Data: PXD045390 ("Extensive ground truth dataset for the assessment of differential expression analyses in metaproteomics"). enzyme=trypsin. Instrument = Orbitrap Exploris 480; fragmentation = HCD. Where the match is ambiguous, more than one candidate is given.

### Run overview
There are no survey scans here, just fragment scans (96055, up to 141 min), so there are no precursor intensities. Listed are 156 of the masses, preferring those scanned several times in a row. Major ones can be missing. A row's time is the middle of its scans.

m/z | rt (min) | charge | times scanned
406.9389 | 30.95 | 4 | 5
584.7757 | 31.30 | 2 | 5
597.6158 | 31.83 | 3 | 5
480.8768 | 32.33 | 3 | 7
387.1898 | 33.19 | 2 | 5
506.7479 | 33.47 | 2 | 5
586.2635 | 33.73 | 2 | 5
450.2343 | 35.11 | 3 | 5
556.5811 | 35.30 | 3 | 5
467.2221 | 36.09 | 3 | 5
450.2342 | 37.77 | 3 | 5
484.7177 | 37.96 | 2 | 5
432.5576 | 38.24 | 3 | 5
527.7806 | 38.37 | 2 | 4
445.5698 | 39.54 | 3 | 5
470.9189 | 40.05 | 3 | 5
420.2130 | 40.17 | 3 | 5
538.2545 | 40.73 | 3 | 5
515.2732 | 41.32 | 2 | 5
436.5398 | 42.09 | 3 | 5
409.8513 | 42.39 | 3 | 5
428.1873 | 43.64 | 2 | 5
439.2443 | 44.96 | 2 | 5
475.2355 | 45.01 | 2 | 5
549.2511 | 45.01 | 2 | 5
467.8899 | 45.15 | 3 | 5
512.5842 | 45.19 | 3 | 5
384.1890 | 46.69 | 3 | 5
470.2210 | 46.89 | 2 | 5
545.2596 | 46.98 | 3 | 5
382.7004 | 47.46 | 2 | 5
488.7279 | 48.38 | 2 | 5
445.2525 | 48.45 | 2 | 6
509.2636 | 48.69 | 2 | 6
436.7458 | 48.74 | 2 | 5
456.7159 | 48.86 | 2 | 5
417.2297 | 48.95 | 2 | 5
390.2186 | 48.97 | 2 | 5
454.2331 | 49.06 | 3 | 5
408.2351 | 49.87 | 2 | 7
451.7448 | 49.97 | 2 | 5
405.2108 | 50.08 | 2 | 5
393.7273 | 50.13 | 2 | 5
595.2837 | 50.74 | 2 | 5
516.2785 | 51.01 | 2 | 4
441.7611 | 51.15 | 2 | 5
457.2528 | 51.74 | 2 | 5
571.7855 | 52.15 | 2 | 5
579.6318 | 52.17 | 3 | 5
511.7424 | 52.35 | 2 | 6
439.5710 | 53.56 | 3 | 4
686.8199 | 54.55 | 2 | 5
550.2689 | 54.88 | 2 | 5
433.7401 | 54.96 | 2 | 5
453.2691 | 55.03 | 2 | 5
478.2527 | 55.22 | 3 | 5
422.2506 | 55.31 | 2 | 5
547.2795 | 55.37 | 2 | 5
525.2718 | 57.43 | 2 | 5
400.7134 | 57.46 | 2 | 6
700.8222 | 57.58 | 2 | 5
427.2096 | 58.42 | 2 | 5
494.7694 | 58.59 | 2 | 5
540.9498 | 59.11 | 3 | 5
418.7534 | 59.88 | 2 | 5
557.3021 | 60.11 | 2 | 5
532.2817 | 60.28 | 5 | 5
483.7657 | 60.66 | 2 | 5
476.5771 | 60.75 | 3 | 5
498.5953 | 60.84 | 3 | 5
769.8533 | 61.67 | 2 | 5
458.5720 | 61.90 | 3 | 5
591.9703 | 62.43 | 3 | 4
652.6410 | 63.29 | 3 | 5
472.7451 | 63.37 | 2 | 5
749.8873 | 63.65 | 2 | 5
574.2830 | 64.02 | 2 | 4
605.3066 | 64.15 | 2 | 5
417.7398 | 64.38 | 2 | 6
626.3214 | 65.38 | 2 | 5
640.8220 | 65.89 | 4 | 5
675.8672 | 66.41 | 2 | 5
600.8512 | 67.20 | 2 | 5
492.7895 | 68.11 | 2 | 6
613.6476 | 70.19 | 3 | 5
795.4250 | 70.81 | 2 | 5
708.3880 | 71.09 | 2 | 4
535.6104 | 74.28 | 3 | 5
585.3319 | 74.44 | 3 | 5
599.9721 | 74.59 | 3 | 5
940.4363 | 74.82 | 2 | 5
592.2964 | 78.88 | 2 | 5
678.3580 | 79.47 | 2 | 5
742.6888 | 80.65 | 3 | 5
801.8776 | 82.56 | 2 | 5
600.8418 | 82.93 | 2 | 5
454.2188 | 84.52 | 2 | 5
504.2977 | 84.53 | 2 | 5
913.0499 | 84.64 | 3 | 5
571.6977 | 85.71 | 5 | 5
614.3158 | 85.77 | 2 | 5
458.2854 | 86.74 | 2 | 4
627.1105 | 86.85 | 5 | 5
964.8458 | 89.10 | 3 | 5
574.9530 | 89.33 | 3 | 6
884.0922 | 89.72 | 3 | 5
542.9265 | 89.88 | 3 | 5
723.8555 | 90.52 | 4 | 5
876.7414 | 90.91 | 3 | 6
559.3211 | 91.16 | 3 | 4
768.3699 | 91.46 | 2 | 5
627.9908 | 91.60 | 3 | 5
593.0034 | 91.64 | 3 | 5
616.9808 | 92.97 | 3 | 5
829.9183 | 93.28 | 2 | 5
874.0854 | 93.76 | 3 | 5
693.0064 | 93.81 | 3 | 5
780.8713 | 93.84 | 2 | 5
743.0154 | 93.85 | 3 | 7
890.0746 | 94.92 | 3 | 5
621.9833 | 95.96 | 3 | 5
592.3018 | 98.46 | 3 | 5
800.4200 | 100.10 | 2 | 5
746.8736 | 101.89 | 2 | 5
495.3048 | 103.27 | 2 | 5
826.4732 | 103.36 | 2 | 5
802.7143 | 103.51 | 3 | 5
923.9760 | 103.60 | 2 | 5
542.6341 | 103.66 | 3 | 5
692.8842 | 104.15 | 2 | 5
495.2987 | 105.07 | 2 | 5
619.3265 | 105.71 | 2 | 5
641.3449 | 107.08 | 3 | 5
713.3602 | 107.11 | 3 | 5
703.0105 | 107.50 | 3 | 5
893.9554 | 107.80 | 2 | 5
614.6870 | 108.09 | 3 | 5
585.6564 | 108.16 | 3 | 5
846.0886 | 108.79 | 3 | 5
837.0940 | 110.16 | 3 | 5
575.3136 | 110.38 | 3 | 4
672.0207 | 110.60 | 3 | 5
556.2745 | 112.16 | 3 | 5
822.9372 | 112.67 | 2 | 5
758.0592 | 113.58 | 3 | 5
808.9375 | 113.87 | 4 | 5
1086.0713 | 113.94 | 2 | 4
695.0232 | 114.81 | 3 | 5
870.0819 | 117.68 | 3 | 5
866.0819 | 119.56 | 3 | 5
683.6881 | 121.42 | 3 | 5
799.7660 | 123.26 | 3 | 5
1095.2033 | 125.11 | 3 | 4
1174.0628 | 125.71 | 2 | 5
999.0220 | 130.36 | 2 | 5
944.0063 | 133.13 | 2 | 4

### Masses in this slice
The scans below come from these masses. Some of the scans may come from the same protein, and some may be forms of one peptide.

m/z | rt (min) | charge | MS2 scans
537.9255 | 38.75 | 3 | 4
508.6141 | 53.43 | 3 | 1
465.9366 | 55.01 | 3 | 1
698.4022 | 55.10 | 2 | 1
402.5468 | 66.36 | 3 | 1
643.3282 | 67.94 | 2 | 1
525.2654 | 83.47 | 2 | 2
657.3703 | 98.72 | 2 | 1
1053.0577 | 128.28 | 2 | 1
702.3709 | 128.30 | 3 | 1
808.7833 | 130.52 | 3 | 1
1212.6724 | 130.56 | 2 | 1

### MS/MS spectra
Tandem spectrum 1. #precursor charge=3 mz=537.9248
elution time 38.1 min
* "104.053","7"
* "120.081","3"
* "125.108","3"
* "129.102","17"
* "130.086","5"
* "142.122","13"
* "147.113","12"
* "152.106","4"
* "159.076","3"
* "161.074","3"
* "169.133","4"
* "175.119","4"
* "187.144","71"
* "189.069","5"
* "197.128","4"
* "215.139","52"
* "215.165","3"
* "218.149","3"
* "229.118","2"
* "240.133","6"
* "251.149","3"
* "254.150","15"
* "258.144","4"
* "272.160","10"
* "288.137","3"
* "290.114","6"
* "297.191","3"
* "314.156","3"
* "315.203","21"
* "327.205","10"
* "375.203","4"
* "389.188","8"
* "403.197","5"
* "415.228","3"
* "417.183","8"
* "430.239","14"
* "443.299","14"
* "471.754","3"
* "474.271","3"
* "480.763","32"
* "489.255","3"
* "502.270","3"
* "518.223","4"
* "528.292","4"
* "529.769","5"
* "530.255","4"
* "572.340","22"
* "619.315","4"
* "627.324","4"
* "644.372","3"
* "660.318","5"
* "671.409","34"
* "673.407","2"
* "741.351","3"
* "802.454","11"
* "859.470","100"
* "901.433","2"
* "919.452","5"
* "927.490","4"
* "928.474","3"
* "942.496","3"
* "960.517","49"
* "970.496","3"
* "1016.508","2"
Top hit: no reliable match
Some peaks fit a peptide that may have been co-isolated: ITGMVEKPAK (2+), giving y1 147.113, b2 215.139, y2 218.149, b3 272.160, y3 315.203, y4 443.299, b5 502.270, y5 572.340, y6 671.409, y7 802.454, y8 859.470, y9 960.517

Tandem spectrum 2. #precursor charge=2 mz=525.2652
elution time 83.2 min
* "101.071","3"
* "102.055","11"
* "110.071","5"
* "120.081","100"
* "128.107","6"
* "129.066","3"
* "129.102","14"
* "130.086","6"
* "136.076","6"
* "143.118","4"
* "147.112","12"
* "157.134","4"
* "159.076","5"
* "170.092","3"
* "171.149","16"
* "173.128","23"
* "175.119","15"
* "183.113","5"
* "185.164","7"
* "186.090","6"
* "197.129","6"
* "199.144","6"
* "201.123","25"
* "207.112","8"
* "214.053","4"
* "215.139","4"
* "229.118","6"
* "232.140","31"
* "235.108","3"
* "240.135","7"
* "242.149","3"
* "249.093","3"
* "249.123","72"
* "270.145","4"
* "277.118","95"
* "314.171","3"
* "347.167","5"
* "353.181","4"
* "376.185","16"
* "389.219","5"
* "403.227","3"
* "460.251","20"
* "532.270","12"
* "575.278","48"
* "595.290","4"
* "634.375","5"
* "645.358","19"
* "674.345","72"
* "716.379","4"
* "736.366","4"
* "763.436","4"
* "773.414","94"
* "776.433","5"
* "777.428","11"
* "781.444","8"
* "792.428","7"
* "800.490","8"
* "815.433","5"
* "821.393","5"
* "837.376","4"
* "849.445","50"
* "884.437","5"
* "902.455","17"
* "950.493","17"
Top hit: FEVVDLDGR
Estimated confidence: 99%
Protein: Transmembrane protein (RL1317, Q1MJP6, Rhizobium johnstonii)
Peak labels:
102.055 → Imm-E
120.081 → Imm-F
171.149 → internal VV-CO
175.119 → y1
199.144 → internal VV
229.118 → internal EV
232.140 → y2
249.123 → a2
277.118 → b2
314.171 → internal VVD
347.167 → y3
376.185 → b3
460.251 → y4
575.278 → y5
674.345 → y6
773.414 → y7
902.455 → y8
Likely co-fragmented peptide: VTGFLEIDR (2+), giving b2 201.123, y3 403.227, y4 532.270, y5 645.358, y6 792.428, y7 849.445, y8 950.493

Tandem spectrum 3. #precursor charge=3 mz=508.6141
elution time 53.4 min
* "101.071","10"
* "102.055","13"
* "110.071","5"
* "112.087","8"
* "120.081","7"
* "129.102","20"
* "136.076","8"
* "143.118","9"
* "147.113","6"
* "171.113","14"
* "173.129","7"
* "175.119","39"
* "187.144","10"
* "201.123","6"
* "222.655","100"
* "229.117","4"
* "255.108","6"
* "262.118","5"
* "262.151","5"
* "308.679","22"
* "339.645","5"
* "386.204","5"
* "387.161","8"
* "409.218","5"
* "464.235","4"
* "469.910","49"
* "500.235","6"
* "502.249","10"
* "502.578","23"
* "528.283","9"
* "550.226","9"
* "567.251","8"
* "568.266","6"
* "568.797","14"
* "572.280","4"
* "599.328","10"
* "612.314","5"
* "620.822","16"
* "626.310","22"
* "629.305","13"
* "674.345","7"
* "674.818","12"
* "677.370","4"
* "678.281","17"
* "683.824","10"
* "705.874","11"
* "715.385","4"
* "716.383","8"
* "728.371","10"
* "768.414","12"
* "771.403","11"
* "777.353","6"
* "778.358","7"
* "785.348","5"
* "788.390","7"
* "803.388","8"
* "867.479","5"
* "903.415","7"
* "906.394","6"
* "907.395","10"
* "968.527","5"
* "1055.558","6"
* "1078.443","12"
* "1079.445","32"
Top hit: LGLGQSTVSQHIQR
Estimated confidence: 99%
Protein: HTH-type transcriptional regulator TtuA (RL4087, Q1MBV7, Rhizobium johnstonii)
Peak labels:
101.071 → Imm-Q
110.071 → Imm-H
112.087 → Imm-R-NH3
143.118 → a2
171.113 → b2
175.119 → y1
528.283 → y9 2+
612.314 → y11-NH3 2+
620.822 → y11 2+
677.370 → y12 2+
705.874 → y13 2+
768.414 → y6
867.479 → y7
968.527 → y8
1055.558 → y9

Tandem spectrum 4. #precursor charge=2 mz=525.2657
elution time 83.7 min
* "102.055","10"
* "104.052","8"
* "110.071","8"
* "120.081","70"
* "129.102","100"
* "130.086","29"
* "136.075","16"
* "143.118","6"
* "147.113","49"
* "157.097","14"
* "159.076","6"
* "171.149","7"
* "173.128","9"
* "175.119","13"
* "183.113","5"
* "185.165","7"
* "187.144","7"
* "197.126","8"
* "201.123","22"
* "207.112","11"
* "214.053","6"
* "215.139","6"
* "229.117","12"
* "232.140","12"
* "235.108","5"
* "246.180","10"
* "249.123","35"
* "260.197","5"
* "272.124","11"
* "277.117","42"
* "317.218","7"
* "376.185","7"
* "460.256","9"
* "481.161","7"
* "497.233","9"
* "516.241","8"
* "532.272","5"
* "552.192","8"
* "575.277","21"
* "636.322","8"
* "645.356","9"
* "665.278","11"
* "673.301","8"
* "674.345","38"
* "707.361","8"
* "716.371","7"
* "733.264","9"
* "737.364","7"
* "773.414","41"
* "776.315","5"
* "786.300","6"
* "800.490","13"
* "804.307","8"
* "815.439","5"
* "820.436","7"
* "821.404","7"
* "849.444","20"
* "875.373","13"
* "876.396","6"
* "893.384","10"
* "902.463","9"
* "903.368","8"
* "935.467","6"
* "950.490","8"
Same precursor as scan 2 and at about the same time. Recurring here: that scan's b2, b3, y1, y2, y5, y6, y7 and y8.
Top hit: FEVVDLDGR
Estimated confidence: 99%
Protein: Transmembrane protein (RL1317, Q1MJP6, Rhizobium johnstonii)
Peak labels:
102.055 → Imm-E
120.081 → Imm-F
175.119 → y1
232.140 → y2
249.123 → a2
277.117 → b2
376.185 → b3
575.277 → y5
674.345 → y6
773.414 → y7
902.463 → y8
Likely co-fragmented peptide: VTGFLEIDR (2+), giving b2 201.123, y4 532.272, y5 645.356, y7 849.444, y8 950.490

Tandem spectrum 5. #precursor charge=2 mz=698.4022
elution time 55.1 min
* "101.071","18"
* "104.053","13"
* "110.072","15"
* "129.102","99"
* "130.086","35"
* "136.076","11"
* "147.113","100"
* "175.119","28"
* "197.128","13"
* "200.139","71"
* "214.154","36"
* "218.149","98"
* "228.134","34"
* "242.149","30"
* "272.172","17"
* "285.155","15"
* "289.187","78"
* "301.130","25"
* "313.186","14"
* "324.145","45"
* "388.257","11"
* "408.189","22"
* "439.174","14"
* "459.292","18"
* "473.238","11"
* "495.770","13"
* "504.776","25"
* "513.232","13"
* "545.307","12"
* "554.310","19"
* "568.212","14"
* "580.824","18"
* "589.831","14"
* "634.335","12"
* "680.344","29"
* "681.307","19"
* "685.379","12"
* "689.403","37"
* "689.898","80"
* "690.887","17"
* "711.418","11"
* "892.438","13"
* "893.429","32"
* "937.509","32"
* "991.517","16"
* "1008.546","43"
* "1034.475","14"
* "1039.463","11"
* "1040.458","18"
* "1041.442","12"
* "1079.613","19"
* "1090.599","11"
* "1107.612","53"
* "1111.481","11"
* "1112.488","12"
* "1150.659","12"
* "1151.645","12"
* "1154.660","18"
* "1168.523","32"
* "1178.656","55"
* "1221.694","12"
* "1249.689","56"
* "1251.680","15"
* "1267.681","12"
Top hit: QIALREPEAVAAK
Estimated confidence: 99%
Protein: Transmembrane protein (RL1317, Q1MJP6, Rhizobium johnstonii)
Peak labels:
101.071 → a1
129.102 → y1-H2O
130.086 → y1-NH3
147.113 → y1
200.139 → y2-H2O
214.154 → a2
218.149 → y2
242.149 → b2
289.187 → y3
313.186 → b3
388.257 → y4
459.292 → y5
495.770 → b9-H2O 2+
504.776 → b9 2+
545.307 → b10-H2O 2+
554.310 → b10 2+
580.824 → b11-H2O 2+
589.831 → b11 2+
685.379 → y7
689.403 → prec-H2O 2+
689.898 → prec-NH3 2+
711.418 → b6
937.509 → b8
991.517 → b9-NH3
1008.546 → b9
1079.613 → a10
1090.599 → b10-NH3
1107.612 → b10
1150.659 → a11
1154.660 → y11
1178.656 → b11
1221.694 → a12
1249.689 → b12

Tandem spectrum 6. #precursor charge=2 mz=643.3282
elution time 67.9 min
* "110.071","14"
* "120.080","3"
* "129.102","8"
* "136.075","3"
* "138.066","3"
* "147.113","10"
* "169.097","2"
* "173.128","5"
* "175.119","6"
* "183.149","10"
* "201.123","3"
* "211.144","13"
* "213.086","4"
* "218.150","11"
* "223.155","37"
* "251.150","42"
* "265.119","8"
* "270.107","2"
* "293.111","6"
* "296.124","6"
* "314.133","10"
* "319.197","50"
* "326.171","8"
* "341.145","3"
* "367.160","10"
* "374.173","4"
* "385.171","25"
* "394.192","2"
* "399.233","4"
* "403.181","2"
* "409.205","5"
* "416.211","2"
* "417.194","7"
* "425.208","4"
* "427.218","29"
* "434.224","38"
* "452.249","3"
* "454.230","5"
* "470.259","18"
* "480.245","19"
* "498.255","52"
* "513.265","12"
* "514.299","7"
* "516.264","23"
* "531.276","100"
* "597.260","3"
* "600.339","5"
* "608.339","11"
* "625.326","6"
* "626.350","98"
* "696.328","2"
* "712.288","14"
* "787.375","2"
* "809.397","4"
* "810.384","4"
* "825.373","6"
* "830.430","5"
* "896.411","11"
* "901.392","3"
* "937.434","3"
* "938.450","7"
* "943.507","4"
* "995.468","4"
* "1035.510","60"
Top hit: HLPELGESFTR
Estimated confidence: 45%
Protein: Transmembrane protein (RL1317, Q1MJP6, Rhizobium johnstonii), if the peptide is right
Peak labels:
110.071 → Imm-H
120.080 → Imm-F
175.119 → y1
223.155 → a2
251.150 → b2
696.328 → y6
938.450 → y8
1035.510 → y9

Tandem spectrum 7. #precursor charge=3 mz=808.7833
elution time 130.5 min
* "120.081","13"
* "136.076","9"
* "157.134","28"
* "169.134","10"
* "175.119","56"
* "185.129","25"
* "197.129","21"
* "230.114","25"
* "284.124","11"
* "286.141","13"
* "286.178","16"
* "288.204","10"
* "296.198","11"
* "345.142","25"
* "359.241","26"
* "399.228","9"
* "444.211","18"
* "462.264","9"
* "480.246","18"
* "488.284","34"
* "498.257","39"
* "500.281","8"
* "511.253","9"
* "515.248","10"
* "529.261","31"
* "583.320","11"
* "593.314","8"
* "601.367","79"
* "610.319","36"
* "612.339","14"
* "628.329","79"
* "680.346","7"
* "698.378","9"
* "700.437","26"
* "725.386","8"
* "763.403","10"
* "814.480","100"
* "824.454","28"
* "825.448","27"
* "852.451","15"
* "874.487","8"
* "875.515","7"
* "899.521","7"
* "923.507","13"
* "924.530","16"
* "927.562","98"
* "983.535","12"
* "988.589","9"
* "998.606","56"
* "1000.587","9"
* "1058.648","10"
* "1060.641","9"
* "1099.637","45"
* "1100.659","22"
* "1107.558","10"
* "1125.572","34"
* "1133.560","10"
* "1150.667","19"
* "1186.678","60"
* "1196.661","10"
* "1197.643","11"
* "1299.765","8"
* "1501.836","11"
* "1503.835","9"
Top hit: ALTQDVPVVSDLSTAINVIEAIR
Estimated confidence: 99%
Protein: Transmembrane protein (RL1317, Q1MJP6, Rhizobium johnstonii)
Peak labels:
157.134 → a2
169.134 → internal VP-CO
175.119 → y1
185.129 → b2
197.129 → internal VP
230.114 → internal TQ
286.178 → b3
288.204 → y2
296.198 → internal VPV
345.142 → internal TQD
359.241 → y3
399.228 → y7-NH3 2+
444.211 → internal TQDV
488.284 → y4
498.257 → internal PVVSD
511.253 → b5-H2O
529.261 → b5
601.367 → y5
610.319 → b6-H2O
628.329 → b6
700.437 → y6
725.386 → b7
814.480 → y7
824.454 → b8
923.507 → b9
927.562 → y8
998.606 → y9
1099.637 → y10
1107.558 → b11-H2O
1125.572 → b11
1186.678 → y11
1299.765 → y12
1501.836 → y14

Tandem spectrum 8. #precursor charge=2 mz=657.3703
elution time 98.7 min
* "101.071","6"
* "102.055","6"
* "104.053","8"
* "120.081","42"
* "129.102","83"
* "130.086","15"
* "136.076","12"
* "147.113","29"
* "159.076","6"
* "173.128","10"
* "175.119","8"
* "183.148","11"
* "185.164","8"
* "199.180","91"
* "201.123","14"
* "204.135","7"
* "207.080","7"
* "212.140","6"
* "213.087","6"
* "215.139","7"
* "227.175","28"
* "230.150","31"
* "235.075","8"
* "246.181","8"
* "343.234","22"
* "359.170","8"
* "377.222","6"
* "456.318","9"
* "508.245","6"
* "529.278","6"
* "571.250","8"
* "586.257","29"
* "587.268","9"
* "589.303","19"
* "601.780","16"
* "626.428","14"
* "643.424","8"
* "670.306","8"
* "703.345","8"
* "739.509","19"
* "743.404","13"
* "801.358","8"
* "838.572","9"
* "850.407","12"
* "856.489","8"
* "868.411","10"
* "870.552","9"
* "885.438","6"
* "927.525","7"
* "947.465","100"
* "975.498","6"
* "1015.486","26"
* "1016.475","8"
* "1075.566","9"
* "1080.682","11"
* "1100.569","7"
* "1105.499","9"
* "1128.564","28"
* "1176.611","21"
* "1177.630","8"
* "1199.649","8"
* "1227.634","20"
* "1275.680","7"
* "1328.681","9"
Top hit: GSSDEVIGILPVK
Estimated confidence: 90%
Protein: Transmembrane protein (RL1317, Q1MJP6, Rhizobium johnstonii)
Peak labels:
102.055 → Imm-E
129.102 → y1-H2O
130.086 → y1-NH3
147.113 → y1
246.181 → y2
343.234 → y3
456.318 → y4
626.428 → y6
670.306 → b7-H2O
739.509 → y7
838.572 → y8
Likely co-fragmented peptide: LLTGERPEPTFLVTKPFNPDMVK (4+), giving b2 227.175, y3 377.222, y5 589.303, y6 703.345, y7 850.407, y8 947.465, y9 1075.566, y10 1176.611, y11 1275.680

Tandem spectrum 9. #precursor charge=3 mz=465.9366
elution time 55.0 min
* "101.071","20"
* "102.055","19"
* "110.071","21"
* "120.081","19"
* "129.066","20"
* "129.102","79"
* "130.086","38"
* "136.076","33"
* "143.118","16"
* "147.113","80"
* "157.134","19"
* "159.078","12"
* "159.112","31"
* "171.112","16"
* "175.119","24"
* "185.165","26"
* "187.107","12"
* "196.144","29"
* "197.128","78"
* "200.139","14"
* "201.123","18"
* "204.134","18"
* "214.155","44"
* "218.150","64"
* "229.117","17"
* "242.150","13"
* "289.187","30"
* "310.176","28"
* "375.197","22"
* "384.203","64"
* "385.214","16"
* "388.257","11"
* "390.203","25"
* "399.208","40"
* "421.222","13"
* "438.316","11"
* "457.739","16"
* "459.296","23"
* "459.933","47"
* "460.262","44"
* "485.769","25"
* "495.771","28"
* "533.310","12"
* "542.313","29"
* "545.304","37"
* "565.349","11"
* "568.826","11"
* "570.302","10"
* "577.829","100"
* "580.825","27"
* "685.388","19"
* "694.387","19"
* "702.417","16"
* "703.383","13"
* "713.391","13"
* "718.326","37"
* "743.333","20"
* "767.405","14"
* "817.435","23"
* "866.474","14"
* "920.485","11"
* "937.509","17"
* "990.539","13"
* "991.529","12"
The same neutral mass as scan 5, at another charge and at about the same time. Recurring here: that scan's b2, b8, y1, y2, y3, y4, y5 and y7.
Top hit: QIALREPEAVAAK
Estimated confidence: 99%
Protein: Transmembrane protein (RL1317, Q1MJP6, Rhizobium johnstonii)
Peak labels:
101.071 → a1
102.055 → Imm-E
129.102 → y1-H2O
130.086 → y1-NH3
143.118 → internal AV-CO
147.113 → y1
171.112 → internal AV
200.139 → y2-H2O
201.123 → y2-NH3
214.155 → a2
218.150 → y2
242.150 → b2
289.187 → y3
388.257 → y4
399.208 → y8-NH3 2+
459.296 → y5
459.933 → prec-H2O 3+
460.262 → prec-NH3 3+
485.769 → y9 2+
495.771 → b9-H2O 2+
533.310 → y10-H2O 2+
542.313 → y10 2+
545.304 → b10-H2O 2+
565.349 → b5-NH3
568.826 → y11-H2O 2+
577.829 → y11 2+
580.825 → b11-H2O 2+
685.388 → y7
694.387 → b6-NH3
920.485 → b8-NH3
937.509 → b8
990.539 → b9-H2O
991.529 → b9-NH3

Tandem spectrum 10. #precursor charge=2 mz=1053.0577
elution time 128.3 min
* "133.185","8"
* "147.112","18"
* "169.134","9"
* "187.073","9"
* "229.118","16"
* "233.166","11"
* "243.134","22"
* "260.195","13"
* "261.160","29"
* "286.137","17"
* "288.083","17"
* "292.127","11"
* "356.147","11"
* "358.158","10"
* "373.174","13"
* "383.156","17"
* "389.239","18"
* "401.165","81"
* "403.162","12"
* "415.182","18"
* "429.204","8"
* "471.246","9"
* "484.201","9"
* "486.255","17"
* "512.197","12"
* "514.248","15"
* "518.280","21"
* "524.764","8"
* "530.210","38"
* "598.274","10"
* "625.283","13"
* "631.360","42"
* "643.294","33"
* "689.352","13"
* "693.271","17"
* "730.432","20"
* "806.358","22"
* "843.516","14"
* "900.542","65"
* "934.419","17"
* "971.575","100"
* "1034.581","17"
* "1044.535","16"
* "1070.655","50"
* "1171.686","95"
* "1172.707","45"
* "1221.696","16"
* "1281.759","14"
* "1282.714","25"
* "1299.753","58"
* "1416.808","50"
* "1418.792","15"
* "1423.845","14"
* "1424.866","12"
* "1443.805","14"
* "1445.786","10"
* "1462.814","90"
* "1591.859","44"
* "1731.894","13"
Top hit: LDGDLEYQTVAGLVLEELK
Estimated confidence: 99%
Protein: Transmembrane protein (RL1317, Q1MJP6, Rhizobium johnstonii)
Peak labels:
147.112 → y1
229.118 → b2
243.134 → internal LE
260.195 → y2
286.137 → b3
288.083 → internal DGD
292.127 → internal YQ
358.158 → internal DLE
383.156 → b4-H2O
389.239 → y3
401.165 → b4
415.182 → internal GDLE
471.246 → internal VLEE
486.255 → a5
514.248 → b5
518.280 → y4
625.283 → b6-H2O
631.360 → y5
643.294 → b6
730.432 → y6
806.358 → b7
843.516 → y7
900.542 → y8
934.419 → b8
971.575 → y9
1044.535 → prec-NH3 2+
1070.655 → y10
1171.686 → y11
1281.759 → y12-H2O
1282.714 → y12-NH3
1299.753 → y12
1445.786 → y13-NH3
1462.814 → y13
1591.859 → y14

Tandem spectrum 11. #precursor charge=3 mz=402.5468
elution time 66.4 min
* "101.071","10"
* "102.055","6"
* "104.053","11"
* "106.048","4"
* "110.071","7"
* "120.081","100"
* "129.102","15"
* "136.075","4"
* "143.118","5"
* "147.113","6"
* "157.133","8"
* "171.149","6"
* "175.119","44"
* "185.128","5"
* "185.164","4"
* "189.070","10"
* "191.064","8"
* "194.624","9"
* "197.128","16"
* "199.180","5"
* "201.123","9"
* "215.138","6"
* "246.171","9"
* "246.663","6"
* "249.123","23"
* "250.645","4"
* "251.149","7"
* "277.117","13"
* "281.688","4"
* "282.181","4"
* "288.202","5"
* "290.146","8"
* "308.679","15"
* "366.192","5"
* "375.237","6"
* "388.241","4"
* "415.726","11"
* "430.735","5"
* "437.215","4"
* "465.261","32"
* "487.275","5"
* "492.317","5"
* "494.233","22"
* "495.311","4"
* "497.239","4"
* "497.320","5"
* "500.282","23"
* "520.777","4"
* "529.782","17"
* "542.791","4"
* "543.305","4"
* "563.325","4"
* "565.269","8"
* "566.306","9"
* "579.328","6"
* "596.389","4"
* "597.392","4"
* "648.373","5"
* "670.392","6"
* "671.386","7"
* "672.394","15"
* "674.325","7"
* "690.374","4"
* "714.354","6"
Against scan 4, the neutral mass is about 156.10 Da heavier. Shared peaks include that scan's b2 and y1. Shifted by that mass: that scan's y2 to 388.241 (y3 here).
Top hit: FEVVDLDGRR
Estimated confidence: 99%
Protein: Transmembrane protein (RL1317, Q1MJP6, Rhizobium johnstonii)
Peak labels:
102.055 → Imm-E
120.081 → Imm-F
175.119 → y1
194.624 → y3 2+
249.123 → a2
277.117 → b2
308.679 → y5 2+
366.192 → y6 2+
388.241 → y3
415.726 → y7 2+
465.261 → y8 2+
520.777 → y9-H2O 2+
529.782 → y9 2+
714.354 → y6-NH3

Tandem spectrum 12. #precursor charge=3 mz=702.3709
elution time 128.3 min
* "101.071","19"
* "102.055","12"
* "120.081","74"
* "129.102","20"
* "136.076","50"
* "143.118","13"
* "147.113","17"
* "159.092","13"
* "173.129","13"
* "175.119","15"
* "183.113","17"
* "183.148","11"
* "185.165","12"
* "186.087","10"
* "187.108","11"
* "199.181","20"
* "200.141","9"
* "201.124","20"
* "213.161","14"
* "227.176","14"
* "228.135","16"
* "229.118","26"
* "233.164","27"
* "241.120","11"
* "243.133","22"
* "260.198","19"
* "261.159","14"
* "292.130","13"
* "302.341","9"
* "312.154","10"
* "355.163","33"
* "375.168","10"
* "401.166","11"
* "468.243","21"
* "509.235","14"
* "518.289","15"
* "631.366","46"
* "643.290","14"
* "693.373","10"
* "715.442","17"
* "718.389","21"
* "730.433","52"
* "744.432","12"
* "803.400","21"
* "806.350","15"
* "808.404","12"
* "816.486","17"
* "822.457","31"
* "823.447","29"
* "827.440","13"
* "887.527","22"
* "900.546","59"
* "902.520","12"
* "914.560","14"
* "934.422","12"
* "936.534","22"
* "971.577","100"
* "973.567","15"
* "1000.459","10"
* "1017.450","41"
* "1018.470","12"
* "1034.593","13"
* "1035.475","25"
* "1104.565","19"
Same neutral mass as scan 10, at another charge and at about the same time. Recurring here: that scan's b8, y1, y2, y4, y5, y6, y8 and y9.
Top hit: LDGDLEYQTVAGLVLEELK
Estimated confidence: 99%
Protein: Transmembrane protein (RL1317, Q1MJP6, Rhizobium johnstonii)
Peak labels:
101.071 → Imm-Q
102.055 → Imm-E
129.102 → y1-H2O
136.076 → Imm-Y
147.113 → y1
201.124 → a2
228.135 → internal VAG
229.118 → b2
260.198 → y2
401.166 → b4
518.289 → y4
631.366 → y5
643.290 → b6
730.433 → y6
806.350 → b7
900.546 → y8
934.422 → b8
971.577 → y9
1017.450 → b9-H2O
1035.475 → b9

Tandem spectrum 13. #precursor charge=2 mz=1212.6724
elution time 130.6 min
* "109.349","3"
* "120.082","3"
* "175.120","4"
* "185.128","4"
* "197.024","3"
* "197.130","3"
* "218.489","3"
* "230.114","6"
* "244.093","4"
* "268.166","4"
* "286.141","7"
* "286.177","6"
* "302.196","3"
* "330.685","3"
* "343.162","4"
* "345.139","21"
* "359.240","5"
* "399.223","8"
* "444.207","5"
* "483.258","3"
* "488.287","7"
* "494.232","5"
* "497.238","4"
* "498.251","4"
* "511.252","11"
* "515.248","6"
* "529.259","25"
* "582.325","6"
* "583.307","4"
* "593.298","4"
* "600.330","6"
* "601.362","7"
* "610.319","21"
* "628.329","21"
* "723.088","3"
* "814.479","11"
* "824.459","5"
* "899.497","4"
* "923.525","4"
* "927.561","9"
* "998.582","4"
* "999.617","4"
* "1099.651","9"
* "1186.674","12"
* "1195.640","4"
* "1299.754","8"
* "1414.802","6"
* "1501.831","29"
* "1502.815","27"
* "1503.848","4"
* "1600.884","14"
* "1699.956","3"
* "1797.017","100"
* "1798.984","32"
Same neutral mass as scan 7, in a different charge state and at about the same time. The peaks in common include scan 7's y4, y5, y7, y8, y10, y11, y12 and y14.
Top hit: ALTQDVPVVSDLSTAINVIEAIR
Estimated confidence: 99%
Protein: Transmembrane protein (RL1317, Q1MJP6, Rhizobium johnstonii)
Peak labels:
175.120 → y1
185.128 → b2
197.130 → internal VP
230.114 → internal TQ
244.093 → internal QD
268.166 → b3-H2O
286.177 → b3
343.162 → internal QDV
345.139 → internal TQD
359.240 → y3
444.207 → internal TQDV
488.287 → y4
511.252 → b5-H2O
529.259 → b5
601.362 → y5
610.319 → b6-H2O
628.329 → b6
814.479 → y7
824.459 → b8
923.525 → b9
927.561 → y8
998.582 → y9
1099.651 → y10
1186.674 → y11
1299.754 → y12
1414.802 → y13
1501.831 → y14
1600.884 → y15
1699.956 → y16
1797.017 → y17

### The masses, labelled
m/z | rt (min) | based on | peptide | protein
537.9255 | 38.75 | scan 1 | unlabelled | -
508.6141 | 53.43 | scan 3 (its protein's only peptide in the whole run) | LGLGQSTVSQHIQR | HTH-type transcriptional regulator TtuA (Q1MBV7) (rests on one peptide)
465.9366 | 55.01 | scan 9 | QIALREPEAVAAK | Transmembrane protein (Q1MJP6)
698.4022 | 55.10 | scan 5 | QIALREPEAVAAK | Transmembrane protein (Q1MJP6)
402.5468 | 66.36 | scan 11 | FEVVDLDGRR | Transmembrane protein (Q1MJP6)
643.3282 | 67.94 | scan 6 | HLPELGESFTR (only a guess) | Transmembrane protein (Q1MJP6), if the peptide is right
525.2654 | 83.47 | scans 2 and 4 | FEVVDLDGR | Transmembrane protein (Q1MJP6)
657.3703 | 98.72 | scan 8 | GSSDEVIGILPVK | Transmembrane protein (Q1MJP6)
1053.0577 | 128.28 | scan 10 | LDGDLEYQTVAGLVLEELK | Transmembrane protein (Q1MJP6)
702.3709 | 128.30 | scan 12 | LDGDLEYQTVAGLVLEELK | Transmembrane protein (Q1MJP6)
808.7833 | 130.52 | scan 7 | ALTQDVPVVSDLSTAINVIEAIR | Transmembrane protein (Q1MJP6)
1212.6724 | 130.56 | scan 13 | ALTQDVPVVSDLSTAINVIEAIR | Transmembrane protein (Q1MJP6)

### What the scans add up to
- Scans 2, 4, 5, 7, 8, 9, 10, 11, 12 and 13: 6 peptides of Transmembrane protein (RL1317, Q1MJP6, Rhizobium johnstonii). These scans cover residues 124-136, 252-264, 280-302, 372-390 and 406-415 of its 424 residues. Scan 6 may belong here too.